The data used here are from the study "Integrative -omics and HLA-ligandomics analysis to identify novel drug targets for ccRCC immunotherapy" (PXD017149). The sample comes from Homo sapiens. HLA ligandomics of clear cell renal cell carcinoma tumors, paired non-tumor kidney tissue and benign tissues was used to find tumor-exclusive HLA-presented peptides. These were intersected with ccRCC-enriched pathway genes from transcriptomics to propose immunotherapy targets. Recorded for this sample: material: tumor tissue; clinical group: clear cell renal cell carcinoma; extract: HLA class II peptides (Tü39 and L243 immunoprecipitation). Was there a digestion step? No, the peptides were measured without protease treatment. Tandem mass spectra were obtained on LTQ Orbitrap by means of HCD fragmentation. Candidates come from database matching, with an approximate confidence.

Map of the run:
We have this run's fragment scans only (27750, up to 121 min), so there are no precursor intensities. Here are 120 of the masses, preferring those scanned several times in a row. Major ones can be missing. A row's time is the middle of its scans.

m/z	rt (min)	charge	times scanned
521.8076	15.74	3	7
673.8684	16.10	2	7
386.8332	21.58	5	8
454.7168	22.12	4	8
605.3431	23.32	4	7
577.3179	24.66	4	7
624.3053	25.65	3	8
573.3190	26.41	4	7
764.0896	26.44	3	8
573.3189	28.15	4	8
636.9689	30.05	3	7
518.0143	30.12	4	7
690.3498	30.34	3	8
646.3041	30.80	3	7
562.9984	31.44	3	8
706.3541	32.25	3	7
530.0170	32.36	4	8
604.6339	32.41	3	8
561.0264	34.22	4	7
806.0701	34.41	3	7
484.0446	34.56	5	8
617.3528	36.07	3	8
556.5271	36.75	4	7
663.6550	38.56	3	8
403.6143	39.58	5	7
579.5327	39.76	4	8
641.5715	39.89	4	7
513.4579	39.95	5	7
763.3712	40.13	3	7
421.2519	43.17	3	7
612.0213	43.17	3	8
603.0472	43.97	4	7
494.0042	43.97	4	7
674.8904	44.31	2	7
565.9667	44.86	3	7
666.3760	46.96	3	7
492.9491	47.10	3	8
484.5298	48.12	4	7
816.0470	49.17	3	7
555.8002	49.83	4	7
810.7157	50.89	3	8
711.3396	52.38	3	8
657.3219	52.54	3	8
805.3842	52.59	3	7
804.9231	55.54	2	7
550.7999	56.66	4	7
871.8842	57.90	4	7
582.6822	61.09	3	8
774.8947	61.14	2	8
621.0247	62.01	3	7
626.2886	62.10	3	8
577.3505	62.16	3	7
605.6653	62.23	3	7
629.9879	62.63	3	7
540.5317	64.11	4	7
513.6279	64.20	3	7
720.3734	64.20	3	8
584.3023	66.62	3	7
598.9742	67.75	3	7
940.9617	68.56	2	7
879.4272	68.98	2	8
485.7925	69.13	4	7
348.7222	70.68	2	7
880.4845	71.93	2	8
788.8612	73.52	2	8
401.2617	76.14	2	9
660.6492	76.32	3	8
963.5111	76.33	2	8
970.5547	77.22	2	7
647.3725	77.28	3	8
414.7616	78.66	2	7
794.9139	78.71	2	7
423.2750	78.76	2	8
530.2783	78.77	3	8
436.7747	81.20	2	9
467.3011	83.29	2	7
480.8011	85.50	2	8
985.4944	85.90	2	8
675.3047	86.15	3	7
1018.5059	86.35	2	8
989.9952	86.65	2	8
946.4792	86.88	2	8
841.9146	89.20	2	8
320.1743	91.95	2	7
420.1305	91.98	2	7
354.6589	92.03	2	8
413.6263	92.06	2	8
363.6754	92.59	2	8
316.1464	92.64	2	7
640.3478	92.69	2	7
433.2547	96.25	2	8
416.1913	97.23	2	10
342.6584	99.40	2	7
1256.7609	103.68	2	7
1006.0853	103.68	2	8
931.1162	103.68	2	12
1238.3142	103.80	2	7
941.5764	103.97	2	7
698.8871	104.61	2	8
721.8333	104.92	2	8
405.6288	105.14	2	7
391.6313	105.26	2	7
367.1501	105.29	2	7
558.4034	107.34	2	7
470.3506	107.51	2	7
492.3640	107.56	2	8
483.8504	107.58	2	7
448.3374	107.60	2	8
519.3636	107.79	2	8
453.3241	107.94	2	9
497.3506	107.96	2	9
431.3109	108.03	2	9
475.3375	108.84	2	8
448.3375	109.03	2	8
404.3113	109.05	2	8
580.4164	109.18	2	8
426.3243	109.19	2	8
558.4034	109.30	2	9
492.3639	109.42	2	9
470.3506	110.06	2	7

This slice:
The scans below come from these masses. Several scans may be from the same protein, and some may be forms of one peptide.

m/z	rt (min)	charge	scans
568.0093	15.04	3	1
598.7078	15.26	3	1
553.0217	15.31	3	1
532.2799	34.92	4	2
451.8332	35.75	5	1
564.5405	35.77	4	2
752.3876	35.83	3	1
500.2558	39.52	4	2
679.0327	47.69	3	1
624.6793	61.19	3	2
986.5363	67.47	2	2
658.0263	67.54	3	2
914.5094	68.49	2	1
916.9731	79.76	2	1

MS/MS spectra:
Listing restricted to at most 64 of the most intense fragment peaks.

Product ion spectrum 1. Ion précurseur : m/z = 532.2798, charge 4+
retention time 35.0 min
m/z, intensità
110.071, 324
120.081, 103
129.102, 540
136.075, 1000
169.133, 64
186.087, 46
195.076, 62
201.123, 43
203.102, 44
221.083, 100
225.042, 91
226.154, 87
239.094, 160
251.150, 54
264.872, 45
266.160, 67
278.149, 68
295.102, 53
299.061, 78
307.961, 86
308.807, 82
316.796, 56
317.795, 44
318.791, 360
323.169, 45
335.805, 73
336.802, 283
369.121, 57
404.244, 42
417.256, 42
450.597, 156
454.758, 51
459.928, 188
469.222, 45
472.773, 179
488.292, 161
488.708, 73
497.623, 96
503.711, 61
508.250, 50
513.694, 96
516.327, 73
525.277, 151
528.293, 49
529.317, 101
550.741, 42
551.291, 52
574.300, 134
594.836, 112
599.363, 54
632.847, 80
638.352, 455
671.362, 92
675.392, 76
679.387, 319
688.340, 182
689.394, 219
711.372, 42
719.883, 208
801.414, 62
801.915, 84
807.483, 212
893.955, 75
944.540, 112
Candidates: {"NPKGQYYSMLHKYVNRK": "high"}
From: Calcium homeostasis modulator protein 6 (CALHM6, Q5R3K3)
Interpreted peaks:
ion	m/z
y3	417.256
y4	516.327
y5	679.387
y6	807.483
y6^2	404.244
y7	944.540
y7^2	472.773
y8^2	529.317
y9^2	594.836
y10^2	638.352
y11^2	719.883
y12^2	801.414
y14^2	893.955
b5	525.277
b6	688.340
y1-H2O	129.102
y11-NH3^2	711.372
b2-NH3	195.076
b3-NH3	323.169
b5-NH3	508.250
int GQ	186.087
int PK	226.154
int LH	251.150
int HK	266.160
int SMLH	469.222
int HKYV	528.293
int PKGQY	574.300
immonium H	110.071
immonium Y	136.075
y12^2+i	801.915

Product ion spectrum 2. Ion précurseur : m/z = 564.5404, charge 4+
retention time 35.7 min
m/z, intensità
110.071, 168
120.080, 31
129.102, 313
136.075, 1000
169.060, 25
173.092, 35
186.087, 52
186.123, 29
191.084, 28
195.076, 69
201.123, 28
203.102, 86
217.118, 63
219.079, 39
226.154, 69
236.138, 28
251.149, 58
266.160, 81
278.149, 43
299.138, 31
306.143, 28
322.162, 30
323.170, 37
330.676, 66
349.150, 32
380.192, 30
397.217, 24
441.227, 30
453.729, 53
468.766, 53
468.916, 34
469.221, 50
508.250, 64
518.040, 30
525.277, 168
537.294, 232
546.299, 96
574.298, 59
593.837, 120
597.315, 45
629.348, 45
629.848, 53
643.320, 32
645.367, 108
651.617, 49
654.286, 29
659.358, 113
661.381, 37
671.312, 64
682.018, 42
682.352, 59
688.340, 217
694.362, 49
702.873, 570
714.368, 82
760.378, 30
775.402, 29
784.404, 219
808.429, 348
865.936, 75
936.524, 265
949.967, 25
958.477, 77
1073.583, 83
Compared with scan 1, the neutral mass is about 129.04 Da heavier. Shared peaks include scan 1's b5 and b6. Shifted by that mass, divided by the ion's charge: scan 1's y3 to 546.299 (y4 here), y4 to 645.367 (y5 here), y5 to 808.429 (y6 here), y6 to 936.524 (y7 here), y6^2 to 468.766 (y7^2 here).
Candidates: {"NPKGQYYSMLHKYVNRKE": "high"}
From: Calcium homeostasis modulator protein 6 (CALHM6, Q5R3K3)
Interpreted peaks:
ion	m/z
y4	546.299
y5	645.367
y6	808.429
y7	936.524
y7^2	468.766
y8	1073.583
y8^2	537.294
y9^2	593.837
y10^2	659.358
y11^2	702.873
y11^3	468.916
y12^2	784.404
y13^2	865.936
y15^2	958.477
y16^3	682.018
y17^3	714.368
b4	397.217
b5	525.277
b6	688.340
y11-NH3^2	694.362
y12-H2O^2	775.402
y15-NH3^2	949.967
b2-NH3	195.076
b3-NH3	323.170
b4-NH3	380.192
b5-NH3	508.250
b6-NH3	671.312
int GQ	186.087
int KG	186.123
int SM-CO	191.084
int SM	219.079
int PK	226.154
int LH	251.149
int HK	266.160
int GQY	349.150
int SMLH	469.221
int PKGQY	574.298
immonium H	110.071
immonium Y	136.075
y16^3+i	682.352

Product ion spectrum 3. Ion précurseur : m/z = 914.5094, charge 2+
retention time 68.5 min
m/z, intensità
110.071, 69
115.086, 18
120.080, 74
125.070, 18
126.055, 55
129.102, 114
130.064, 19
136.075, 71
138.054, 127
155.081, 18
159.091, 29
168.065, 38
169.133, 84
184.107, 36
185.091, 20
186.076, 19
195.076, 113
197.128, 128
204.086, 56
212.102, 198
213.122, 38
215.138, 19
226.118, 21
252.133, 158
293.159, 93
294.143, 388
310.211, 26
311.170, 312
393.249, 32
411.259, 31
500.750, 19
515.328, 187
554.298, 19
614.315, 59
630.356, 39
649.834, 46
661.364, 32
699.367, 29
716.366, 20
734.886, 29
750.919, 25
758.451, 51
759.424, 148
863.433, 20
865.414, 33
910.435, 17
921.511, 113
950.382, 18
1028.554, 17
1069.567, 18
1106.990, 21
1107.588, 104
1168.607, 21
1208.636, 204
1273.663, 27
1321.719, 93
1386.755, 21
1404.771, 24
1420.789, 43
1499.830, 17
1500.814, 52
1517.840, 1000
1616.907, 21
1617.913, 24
Candidates: {"NPVPVITWYKDNRLL": "high"}
From: Hemicentin-1 (HMCN1, Q96RW7)
Interpreted peaks:
ion	m/z
y4	515.328
y5	630.356
y6	758.451
y7	921.511
y8	1107.588
y8^2	554.298
y9	1208.636
y10	1321.719
y10^2	661.364
y11	1420.789
y12	1517.840
y12^2	759.424
y13	1616.907
b2	212.102
b3	311.170
y12-H2O	1499.830
y12-NH3	1500.814
b2-NH3	195.076
b3-H2O	293.159
b3-NH3	294.143
a2	184.107
int PV-CO	169.133
int PV	197.128
int IT	215.138
int PVI	310.211
int PVPV	393.249
int PVIT	411.259
immonium Y	136.075
immonium W	159.091
y13+i	1617.913

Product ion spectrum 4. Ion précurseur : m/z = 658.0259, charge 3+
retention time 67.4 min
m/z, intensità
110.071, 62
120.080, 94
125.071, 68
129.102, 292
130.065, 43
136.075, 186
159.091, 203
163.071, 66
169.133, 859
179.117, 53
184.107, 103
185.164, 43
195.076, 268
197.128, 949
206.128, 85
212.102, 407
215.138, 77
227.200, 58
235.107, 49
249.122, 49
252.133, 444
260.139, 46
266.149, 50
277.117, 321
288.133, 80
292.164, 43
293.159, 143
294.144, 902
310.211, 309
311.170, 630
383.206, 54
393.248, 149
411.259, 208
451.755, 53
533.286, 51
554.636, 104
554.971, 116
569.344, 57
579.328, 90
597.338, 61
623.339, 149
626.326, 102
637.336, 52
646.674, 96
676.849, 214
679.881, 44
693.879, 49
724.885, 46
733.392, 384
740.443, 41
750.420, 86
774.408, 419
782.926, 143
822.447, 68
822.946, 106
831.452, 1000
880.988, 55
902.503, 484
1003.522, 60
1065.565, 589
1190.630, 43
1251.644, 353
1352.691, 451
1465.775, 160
Against scan 3, this peptide measures about 144.05 Da heavier. Recurring here: scan 3's b2 and b3. Moved by the same mass, divided by the ion's charge: that scan's y5 to 774.408 (y7 here), y6 to 902.503 (y8 here), y7 to 1065.565 (y9 here), y8 to 1251.644 (y10 here), y8^2 to 626.326 (y10^2 here).
Candidates: {"NPVPVITWYKDNRLLSG": "high"}
From: Hemicentin-1 (HMCN1, Q96RW7)
Interpreted peaks:
ion	m/z
y2	163.071
y7	774.408
y8	902.503
y8^2	451.755
y9	1065.565
y9^2	533.286
y10	1251.644
y10^2	626.326
y11	1352.691
y11^2	676.849
y12	1465.775
y12^2	733.392
y13^2	782.926
y14^2	831.452
y14^3	554.636
y15^2	880.988
b2	212.102
b3	311.170
y12-NH3^2	724.885
y14-H2O^2	822.447
y14-NH3^2	822.946
b2-NH3	195.076
b3-H2O	293.159
b3-NH3	294.144
a2	184.107
int PV-CO	169.133
int PV	197.128
int IT	215.138
int TW-CO	260.139
int TW	288.133
int YK	292.164
int PVI	310.211
int PVPV	393.248
int PVIT	411.259
int PVITW	597.338
immonium Y	136.075
immonium W	159.091
y14^3+i	554.971

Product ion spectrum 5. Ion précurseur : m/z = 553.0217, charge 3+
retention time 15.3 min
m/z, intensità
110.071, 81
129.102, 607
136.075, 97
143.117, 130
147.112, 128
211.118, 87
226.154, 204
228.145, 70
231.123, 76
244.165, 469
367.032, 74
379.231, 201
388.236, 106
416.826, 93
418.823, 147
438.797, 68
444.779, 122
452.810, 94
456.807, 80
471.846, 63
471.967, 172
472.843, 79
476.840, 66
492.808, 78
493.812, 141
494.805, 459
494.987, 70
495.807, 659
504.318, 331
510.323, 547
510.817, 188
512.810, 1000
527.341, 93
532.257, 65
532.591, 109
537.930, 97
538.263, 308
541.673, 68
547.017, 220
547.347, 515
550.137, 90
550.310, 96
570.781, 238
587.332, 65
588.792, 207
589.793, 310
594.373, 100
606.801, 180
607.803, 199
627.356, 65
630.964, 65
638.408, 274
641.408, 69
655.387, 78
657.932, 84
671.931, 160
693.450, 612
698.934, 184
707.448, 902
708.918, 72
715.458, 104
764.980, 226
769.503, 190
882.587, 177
Candidates: {"ARGPKKHLKRVAAPK": "high"}
From: Small ribosomal subunit protein eS4, X isoform (RPS4X, P62701) (or a close relative)
Interpreted peaks:
ion	m/z
y1	147.112
y2	244.165
y6	641.408
y7	769.503
y8	882.587
y13^2	715.458
b2	228.145
b6	638.408
b7^2	388.236
b8^2	444.779
b12^2	671.931
b13^2	707.448
y1-H2O	129.102
y2-H2O	226.154
b2-NH3	211.118
b7-H2O^2	379.231
b13-NH3^2	698.934
prec-H2O^3	547.017
prec-NH3^3	547.347
immonium H	110.071

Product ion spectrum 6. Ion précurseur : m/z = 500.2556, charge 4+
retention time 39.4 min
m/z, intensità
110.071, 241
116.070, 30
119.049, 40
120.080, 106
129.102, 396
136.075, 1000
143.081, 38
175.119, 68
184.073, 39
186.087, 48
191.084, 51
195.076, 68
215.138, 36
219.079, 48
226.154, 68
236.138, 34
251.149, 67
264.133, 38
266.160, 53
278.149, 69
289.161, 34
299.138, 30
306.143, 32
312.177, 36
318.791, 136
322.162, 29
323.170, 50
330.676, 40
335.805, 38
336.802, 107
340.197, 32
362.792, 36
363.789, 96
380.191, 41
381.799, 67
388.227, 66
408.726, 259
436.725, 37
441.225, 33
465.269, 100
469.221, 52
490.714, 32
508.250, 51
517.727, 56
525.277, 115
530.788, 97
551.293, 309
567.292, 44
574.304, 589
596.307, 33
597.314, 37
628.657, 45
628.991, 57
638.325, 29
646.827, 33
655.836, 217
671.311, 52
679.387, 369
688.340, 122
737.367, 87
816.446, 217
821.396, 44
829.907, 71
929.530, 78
Relative to scan 1, this peptide measures about 128.10 Da lighter. The peaks in common include that scan's b5 and b6. Shifted by that mass: that scan's y3 to 289.161 (y2 here), y4 to 388.227 (y3 here), y5 to 551.293 (y4 here), y6 to 679.387 (y5 here), y7 to 816.446 (y6 here).
Candidates: {"NPKGQYYSMLHKYVNR": "high"}
From: Calcium homeostasis modulator protein 6 (CALHM6, Q5R3K3)
Interpreted peaks:
ion	m/z
y1	175.119
y2	289.161
y3	388.227
y4	551.293
y5	679.387
y6	816.446
y6^2	408.726
y7	929.530
y7^2	465.269
y8^2	530.788
y9^2	574.304
y10^2	655.836
y11^2	737.367
y13^2	829.907
y14^3	596.307
y15^3	628.657
b3	340.197
b5	525.277
b6	688.340
y10-H2O^2	646.827
y13-NH3^2	821.396
b2-NH3	195.076
b3-NH3	323.170
b4-NH3	380.191
b5-NH3	508.250
b6-NH3	671.311
int GQ	186.087
int SM-CO	191.084
int SM	219.079
int PK	226.154
int LH	251.149
int HK	266.160
int SMLH	469.221
immonium H	110.071
immonium Y	136.075
y15^3+i	628.991

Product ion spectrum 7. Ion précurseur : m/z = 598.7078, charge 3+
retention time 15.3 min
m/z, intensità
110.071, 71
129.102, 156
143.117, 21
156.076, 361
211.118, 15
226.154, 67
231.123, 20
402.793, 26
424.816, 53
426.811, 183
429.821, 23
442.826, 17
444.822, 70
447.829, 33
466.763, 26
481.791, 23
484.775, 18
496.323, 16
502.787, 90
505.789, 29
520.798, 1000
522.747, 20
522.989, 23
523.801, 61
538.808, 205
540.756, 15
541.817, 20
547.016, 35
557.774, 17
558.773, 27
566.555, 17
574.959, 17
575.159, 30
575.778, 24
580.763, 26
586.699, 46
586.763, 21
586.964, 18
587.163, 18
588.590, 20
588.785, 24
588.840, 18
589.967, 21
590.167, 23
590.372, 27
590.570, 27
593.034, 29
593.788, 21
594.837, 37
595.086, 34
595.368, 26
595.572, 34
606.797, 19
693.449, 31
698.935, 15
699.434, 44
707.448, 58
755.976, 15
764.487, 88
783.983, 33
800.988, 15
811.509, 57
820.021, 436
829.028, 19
Candidates: {"ARGPKKHLKRVAAPKH": "fairly high"}
From: Small ribosomal subunit protein eS4, X isoform (RPS4X, P62701) (or a close relative)
Interpreted peaks:
ion	m/z
y1	156.076
y14^2	783.983
b13^2	707.448
b14^2	755.976
b15^2	820.021
b2-NH3	211.118
b13-NH3^2	698.935
b15-NH3^2	811.509
prec-NH3^3	593.034
immonium H	110.071

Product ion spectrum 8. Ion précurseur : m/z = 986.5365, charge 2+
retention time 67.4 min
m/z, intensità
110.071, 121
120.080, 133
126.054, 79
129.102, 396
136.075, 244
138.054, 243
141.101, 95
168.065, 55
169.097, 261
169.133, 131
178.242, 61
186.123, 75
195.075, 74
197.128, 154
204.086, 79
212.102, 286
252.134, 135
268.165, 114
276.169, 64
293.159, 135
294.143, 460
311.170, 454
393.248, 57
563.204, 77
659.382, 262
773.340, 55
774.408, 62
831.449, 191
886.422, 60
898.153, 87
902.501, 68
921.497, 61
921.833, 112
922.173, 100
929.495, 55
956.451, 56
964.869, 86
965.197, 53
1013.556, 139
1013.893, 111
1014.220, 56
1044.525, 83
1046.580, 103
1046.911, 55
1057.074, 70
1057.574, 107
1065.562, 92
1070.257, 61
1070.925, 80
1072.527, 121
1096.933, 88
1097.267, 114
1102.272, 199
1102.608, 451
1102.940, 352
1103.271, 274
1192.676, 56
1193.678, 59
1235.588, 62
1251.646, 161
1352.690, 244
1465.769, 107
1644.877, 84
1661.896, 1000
Same neutral mass as scan 4, in a different charge state and at about the same time. Shared peaks include scan 4's b3, y7, y8, y9, y10, y11, y12 and y14^2.
Candidates: {"NPVPVITWYKDNRLLSG": "high"}
From: Hemicentin-1 (HMCN1, Q96RW7)
Interpreted peaks:
ion	m/z
y6	659.382
y7	774.408
y8	902.501
y9	1065.562
y10	1251.646
y11	1352.690
y12	1465.769
y14	1661.896
y14^2	831.449
b2	212.102
b3	311.170
y14-NH3	1644.877
b2-NH3	195.075
b3-H2O	293.159
b3-NH3	294.143
int PV-CO	169.133
int PV	197.128
int PVPV	393.248
immonium Y	136.075

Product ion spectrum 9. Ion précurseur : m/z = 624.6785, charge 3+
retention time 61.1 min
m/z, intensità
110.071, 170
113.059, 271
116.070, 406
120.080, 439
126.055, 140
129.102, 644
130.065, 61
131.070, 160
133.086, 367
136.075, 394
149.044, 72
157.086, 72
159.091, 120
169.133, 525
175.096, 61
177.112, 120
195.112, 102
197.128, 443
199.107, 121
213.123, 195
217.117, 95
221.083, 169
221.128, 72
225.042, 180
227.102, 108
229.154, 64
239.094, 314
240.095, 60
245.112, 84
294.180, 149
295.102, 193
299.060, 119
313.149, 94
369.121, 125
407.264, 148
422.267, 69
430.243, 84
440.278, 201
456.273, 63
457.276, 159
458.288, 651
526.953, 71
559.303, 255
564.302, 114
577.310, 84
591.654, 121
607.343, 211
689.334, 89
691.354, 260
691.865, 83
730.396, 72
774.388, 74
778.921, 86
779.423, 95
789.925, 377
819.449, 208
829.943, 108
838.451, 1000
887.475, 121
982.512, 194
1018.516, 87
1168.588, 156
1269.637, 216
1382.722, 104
Candidates: {"VPPPVITWYKNGRMIT": "high"}
From: Hemicentin-1 (HMCN1, Q96RW7)
Interpreted peaks:
ion	m/z
y5	577.310
y6	691.354
y7	819.449
y8	982.512
y9	1168.588
y10	1269.637
y11	1382.722
y11^2	691.865
y13^2	789.925
y13^3	526.953
y14^2	838.451
y15^3	591.654
b2	197.128
b3	294.180
y5-H2O	559.303
y14-NH3^2	829.943
a2	169.133
int PPVI	407.264
immonium Y	136.075
immonium W	159.091

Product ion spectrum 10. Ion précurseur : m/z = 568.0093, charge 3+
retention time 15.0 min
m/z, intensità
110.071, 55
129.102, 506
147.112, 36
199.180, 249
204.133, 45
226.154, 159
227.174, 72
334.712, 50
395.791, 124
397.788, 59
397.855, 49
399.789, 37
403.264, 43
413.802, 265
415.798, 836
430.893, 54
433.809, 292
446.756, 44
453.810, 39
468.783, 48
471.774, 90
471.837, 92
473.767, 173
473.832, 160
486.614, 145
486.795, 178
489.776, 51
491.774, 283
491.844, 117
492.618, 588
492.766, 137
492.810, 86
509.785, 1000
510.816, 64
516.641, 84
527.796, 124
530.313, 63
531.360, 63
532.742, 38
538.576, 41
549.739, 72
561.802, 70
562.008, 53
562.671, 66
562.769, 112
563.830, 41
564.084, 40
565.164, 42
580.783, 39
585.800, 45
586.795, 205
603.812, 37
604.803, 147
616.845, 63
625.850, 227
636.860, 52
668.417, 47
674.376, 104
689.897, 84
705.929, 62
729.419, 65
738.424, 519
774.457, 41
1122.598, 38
Candidates: {"LLPKKTESHHKAKGK": "high"}
From: Histone H2A type 1-B/E (H2AC4, P04908) (or a close relative)
Interpreted peaks:
ion	m/z
y1	147.112
y2	204.133
y4	403.264
y5	531.360
y6	668.417
y6^2	334.712
y8^2	446.756
y10	1122.598
y10^2	561.802
y11^2	625.850
y12^2	689.897
y13^2	738.424
y13^3	492.618
y14^3	530.313
b2	227.174
y1-H2O	129.102
y11-H2O^2	616.845
y13-H2O^2	729.419
a2	199.180
prec-H2O^3	562.008
immonium H	110.071

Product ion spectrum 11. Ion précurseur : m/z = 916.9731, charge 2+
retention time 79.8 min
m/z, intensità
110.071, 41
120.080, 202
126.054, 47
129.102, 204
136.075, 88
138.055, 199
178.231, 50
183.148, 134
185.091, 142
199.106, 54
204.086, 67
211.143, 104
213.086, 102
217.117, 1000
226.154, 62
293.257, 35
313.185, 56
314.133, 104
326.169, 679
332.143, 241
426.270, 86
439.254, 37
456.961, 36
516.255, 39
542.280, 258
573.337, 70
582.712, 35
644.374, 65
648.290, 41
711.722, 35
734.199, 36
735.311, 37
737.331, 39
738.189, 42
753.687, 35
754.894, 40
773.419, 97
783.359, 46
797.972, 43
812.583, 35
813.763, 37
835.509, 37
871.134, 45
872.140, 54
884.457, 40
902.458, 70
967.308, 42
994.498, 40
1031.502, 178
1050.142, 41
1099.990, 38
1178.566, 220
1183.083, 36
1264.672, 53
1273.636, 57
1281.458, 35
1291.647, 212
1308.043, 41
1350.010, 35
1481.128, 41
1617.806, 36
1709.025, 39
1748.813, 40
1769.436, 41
Candidates: {"SPKLFAEEEFLPLDPT": "high"}
From: Aldehyde oxidase (AOX1, Q06278)
Interpreted peaks:
ion	m/z
y2	217.117
y3	332.143
y5	542.280
b2	185.091
b3	313.185
b4	426.270
b5	573.337
b6	644.374
b7	773.419
b8	902.458
b9	1031.502
b9^2	516.255
b10	1178.566
b11	1291.647
y2-H2O	199.106
y3-H2O	314.133
b11-H2O	1273.636
int LP-CO	183.148
int LP	211.143
int DP	213.086
int PK	226.154
int PLD	326.169
int LPLD	439.254
immonium F	120.080

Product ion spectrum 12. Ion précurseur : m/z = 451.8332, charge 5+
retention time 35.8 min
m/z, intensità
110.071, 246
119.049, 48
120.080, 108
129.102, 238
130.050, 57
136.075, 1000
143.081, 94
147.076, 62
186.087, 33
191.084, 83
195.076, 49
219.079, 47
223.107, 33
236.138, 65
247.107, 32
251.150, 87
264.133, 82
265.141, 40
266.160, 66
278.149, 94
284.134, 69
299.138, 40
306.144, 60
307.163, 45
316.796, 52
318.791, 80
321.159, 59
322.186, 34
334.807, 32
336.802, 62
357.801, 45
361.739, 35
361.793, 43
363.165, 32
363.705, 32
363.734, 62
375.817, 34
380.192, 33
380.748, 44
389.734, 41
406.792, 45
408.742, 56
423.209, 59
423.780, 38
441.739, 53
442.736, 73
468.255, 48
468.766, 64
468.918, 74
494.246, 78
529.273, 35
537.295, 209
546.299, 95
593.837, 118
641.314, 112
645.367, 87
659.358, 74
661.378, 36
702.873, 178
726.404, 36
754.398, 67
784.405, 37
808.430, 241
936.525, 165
Same neutral mass as scan 2, in a different charge state and at about the same time. The peaks in common include that scan's y7, y7^2, y8^2, y9^2, y10^2, y11^2, y11^3 and y12^2.
Candidates: {"NPKGQYYSMLHKYVNRKE": "high"}
From: Calcium homeostasis modulator protein 6 (CALHM6, Q5R3K3)
Interpreted peaks:
ion	m/z
y4	546.299
y5	645.367
y6	808.430
y7	936.525
y7^2	468.766
y8^2	537.295
y9^2	593.837
y10^2	659.358
y11^2	702.873
y11^3	468.918
y12^2	784.405
y1-H2O	130.050
y4-NH3	529.273
y4-NH3^2	265.141
b2-NH3	195.076
b3-H2O	322.186
b4-NH3	380.192
int GQ	186.087
int SM-CO	191.084
int SM	219.079
int LH	251.150
int HK	266.160
immonium H	110.071
immonium Y	136.075

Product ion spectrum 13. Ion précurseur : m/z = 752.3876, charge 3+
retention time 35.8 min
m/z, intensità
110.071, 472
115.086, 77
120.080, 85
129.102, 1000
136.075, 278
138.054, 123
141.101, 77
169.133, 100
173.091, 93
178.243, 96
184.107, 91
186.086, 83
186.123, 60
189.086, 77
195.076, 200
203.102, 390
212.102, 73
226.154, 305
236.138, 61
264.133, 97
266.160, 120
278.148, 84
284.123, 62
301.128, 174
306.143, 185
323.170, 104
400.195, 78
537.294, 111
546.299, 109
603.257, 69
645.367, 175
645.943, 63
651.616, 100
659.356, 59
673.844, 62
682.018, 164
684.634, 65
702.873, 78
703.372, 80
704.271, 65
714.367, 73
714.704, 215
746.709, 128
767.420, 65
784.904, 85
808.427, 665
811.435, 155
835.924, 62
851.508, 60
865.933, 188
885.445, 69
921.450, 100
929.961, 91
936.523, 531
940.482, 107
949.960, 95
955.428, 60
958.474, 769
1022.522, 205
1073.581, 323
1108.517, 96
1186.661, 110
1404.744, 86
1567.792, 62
Same neutral mass as scan 2, in a different charge state and at about the same time. Recurring here: scan 2's y8, y8^2, y10^2, y11^2, y13^2, y15^2, y16^3 and y17^3.
Candidates: {"NPKGQYYSMLHKYVNRKE": "high"}
From: Calcium homeostasis modulator protein 6 (CALHM6, Q5R3K3)
Interpreted peaks:
ion	m/z
y4	546.299
y5	645.367
y6	808.427
y7	936.523
y8	1073.581
y8^2	537.294
y9	1186.661
y10^2	659.356
y11	1404.744
y11^2	702.873
y12	1567.792
y13^2	865.933
y14^2	929.961
y15^2	958.474
y16^2	1022.522
y16^3	682.018
y17^3	714.367
b2	212.102
y14-NH3^2	921.450
y15-NH3^2	949.960
b2-NH3	195.076
b3-NH3	323.170
a2	184.107
prec-NH3^3	746.709
int GQ	186.086
int KG	186.123
int PK	226.154
int HK	266.160
immonium H	110.071
immonium Y	136.075
y11^2+i	703.372

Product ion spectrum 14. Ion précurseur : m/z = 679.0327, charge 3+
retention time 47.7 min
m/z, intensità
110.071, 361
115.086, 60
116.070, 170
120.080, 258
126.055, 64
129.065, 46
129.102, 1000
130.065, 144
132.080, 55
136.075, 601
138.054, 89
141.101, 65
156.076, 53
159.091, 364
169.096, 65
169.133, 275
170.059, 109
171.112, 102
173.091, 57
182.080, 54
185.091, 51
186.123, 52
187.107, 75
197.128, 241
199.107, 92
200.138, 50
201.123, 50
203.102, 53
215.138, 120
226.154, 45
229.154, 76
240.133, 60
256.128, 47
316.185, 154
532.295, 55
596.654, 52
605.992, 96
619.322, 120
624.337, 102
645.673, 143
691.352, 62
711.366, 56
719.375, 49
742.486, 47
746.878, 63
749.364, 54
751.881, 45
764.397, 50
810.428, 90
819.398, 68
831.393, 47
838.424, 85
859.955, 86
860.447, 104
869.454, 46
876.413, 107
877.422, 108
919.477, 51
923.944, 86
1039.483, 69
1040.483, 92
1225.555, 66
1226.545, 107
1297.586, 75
Candidates: unassigned

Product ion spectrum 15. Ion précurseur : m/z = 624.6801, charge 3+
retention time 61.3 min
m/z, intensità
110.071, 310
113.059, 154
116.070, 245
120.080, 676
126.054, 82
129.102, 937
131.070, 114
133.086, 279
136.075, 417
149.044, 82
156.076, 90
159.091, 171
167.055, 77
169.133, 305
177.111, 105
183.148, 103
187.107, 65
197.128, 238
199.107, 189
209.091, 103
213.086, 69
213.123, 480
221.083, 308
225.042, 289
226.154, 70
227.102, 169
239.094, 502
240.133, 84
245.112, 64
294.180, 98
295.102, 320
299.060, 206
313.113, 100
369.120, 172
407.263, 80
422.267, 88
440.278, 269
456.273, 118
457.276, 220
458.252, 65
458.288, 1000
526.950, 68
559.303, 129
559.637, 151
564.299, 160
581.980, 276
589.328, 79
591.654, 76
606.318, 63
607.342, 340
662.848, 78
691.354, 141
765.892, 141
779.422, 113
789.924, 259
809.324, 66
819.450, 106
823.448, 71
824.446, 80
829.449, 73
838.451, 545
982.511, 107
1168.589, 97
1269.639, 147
The same precursor as scan 9 and at about the same time. Shared peaks include scan 9's y7, y8, y9, y10, y13^2, y13^3, y14^2 and y15^3.
Candidates: {"VPPPVITWYKNGRMIT": "fairly high"}
From: Hemicentin-1 (HMCN1, Q96RW7)
Interpreted peaks:
ion	m/z
y6	691.354
y7	819.450
y8	982.511
y9	1168.589
y10	1269.639
y13^2	789.924
y13^3	526.950
y14^2	838.451
y15^3	591.654
b2	197.128
b3	294.180
y5-H2O	559.303
y14-H2O^2	829.449
a2	169.133
int PPVI	407.263
int GRMI	458.252
immonium Y	136.075
immonium W	159.091

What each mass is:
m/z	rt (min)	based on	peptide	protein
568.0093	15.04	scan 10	LLPKKTESHHKAKGK	H2AC4 (or a close relative)
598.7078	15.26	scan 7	ARGPKKHLKRVAAPKH	RPS4X (or a close relative)
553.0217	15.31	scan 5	ARGPKKHLKRVAAPK	RPS4X (or a close relative)
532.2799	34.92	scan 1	NPKGQYYSMLHKYVNRK	CALHM6
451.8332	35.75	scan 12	NPKGQYYSMLHKYVNRKE	CALHM6
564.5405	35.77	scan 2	NPKGQYYSMLHKYVNRKE	CALHM6
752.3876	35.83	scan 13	NPKGQYYSMLHKYVNRKE	CALHM6
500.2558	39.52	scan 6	NPKGQYYSMLHKYVNR	CALHM6
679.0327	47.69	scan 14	unlabelled	-
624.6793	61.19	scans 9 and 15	VPPPVITWYKNGRMIT	HMCN1
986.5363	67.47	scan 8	NPVPVITWYKDNRLLSG	HMCN1
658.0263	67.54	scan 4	NPVPVITWYKDNRLLSG	HMCN1
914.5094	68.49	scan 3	NPVPVITWYKDNRLL	HMCN1
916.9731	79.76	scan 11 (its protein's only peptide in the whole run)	SPKLFAEEEFLPLDPT	AOX1 (rests on one peptide)

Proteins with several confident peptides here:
- Scans 1, 2, 6, 12 and 13: 3 peptides of Calcium homeostasis modulator protein 6 (CALHM6, Q5R3K3). These scans cover residues 267-284 of its 315 residues.
- Scans 3, 4, 8, 9 and 15: 3 peptides of Hemicentin-1 (HMCN1, Q96RW7). These scans cover residues 1947-1963 and 3086-3101 of its 5635 residues.
- Scans 5 and 7: 2 peptides of Small ribosomal subunit protein eS4, X isoform (RPS4X, P62701). These scans cover residues 2-17 of its 263 residues. Each could also come from a close relative.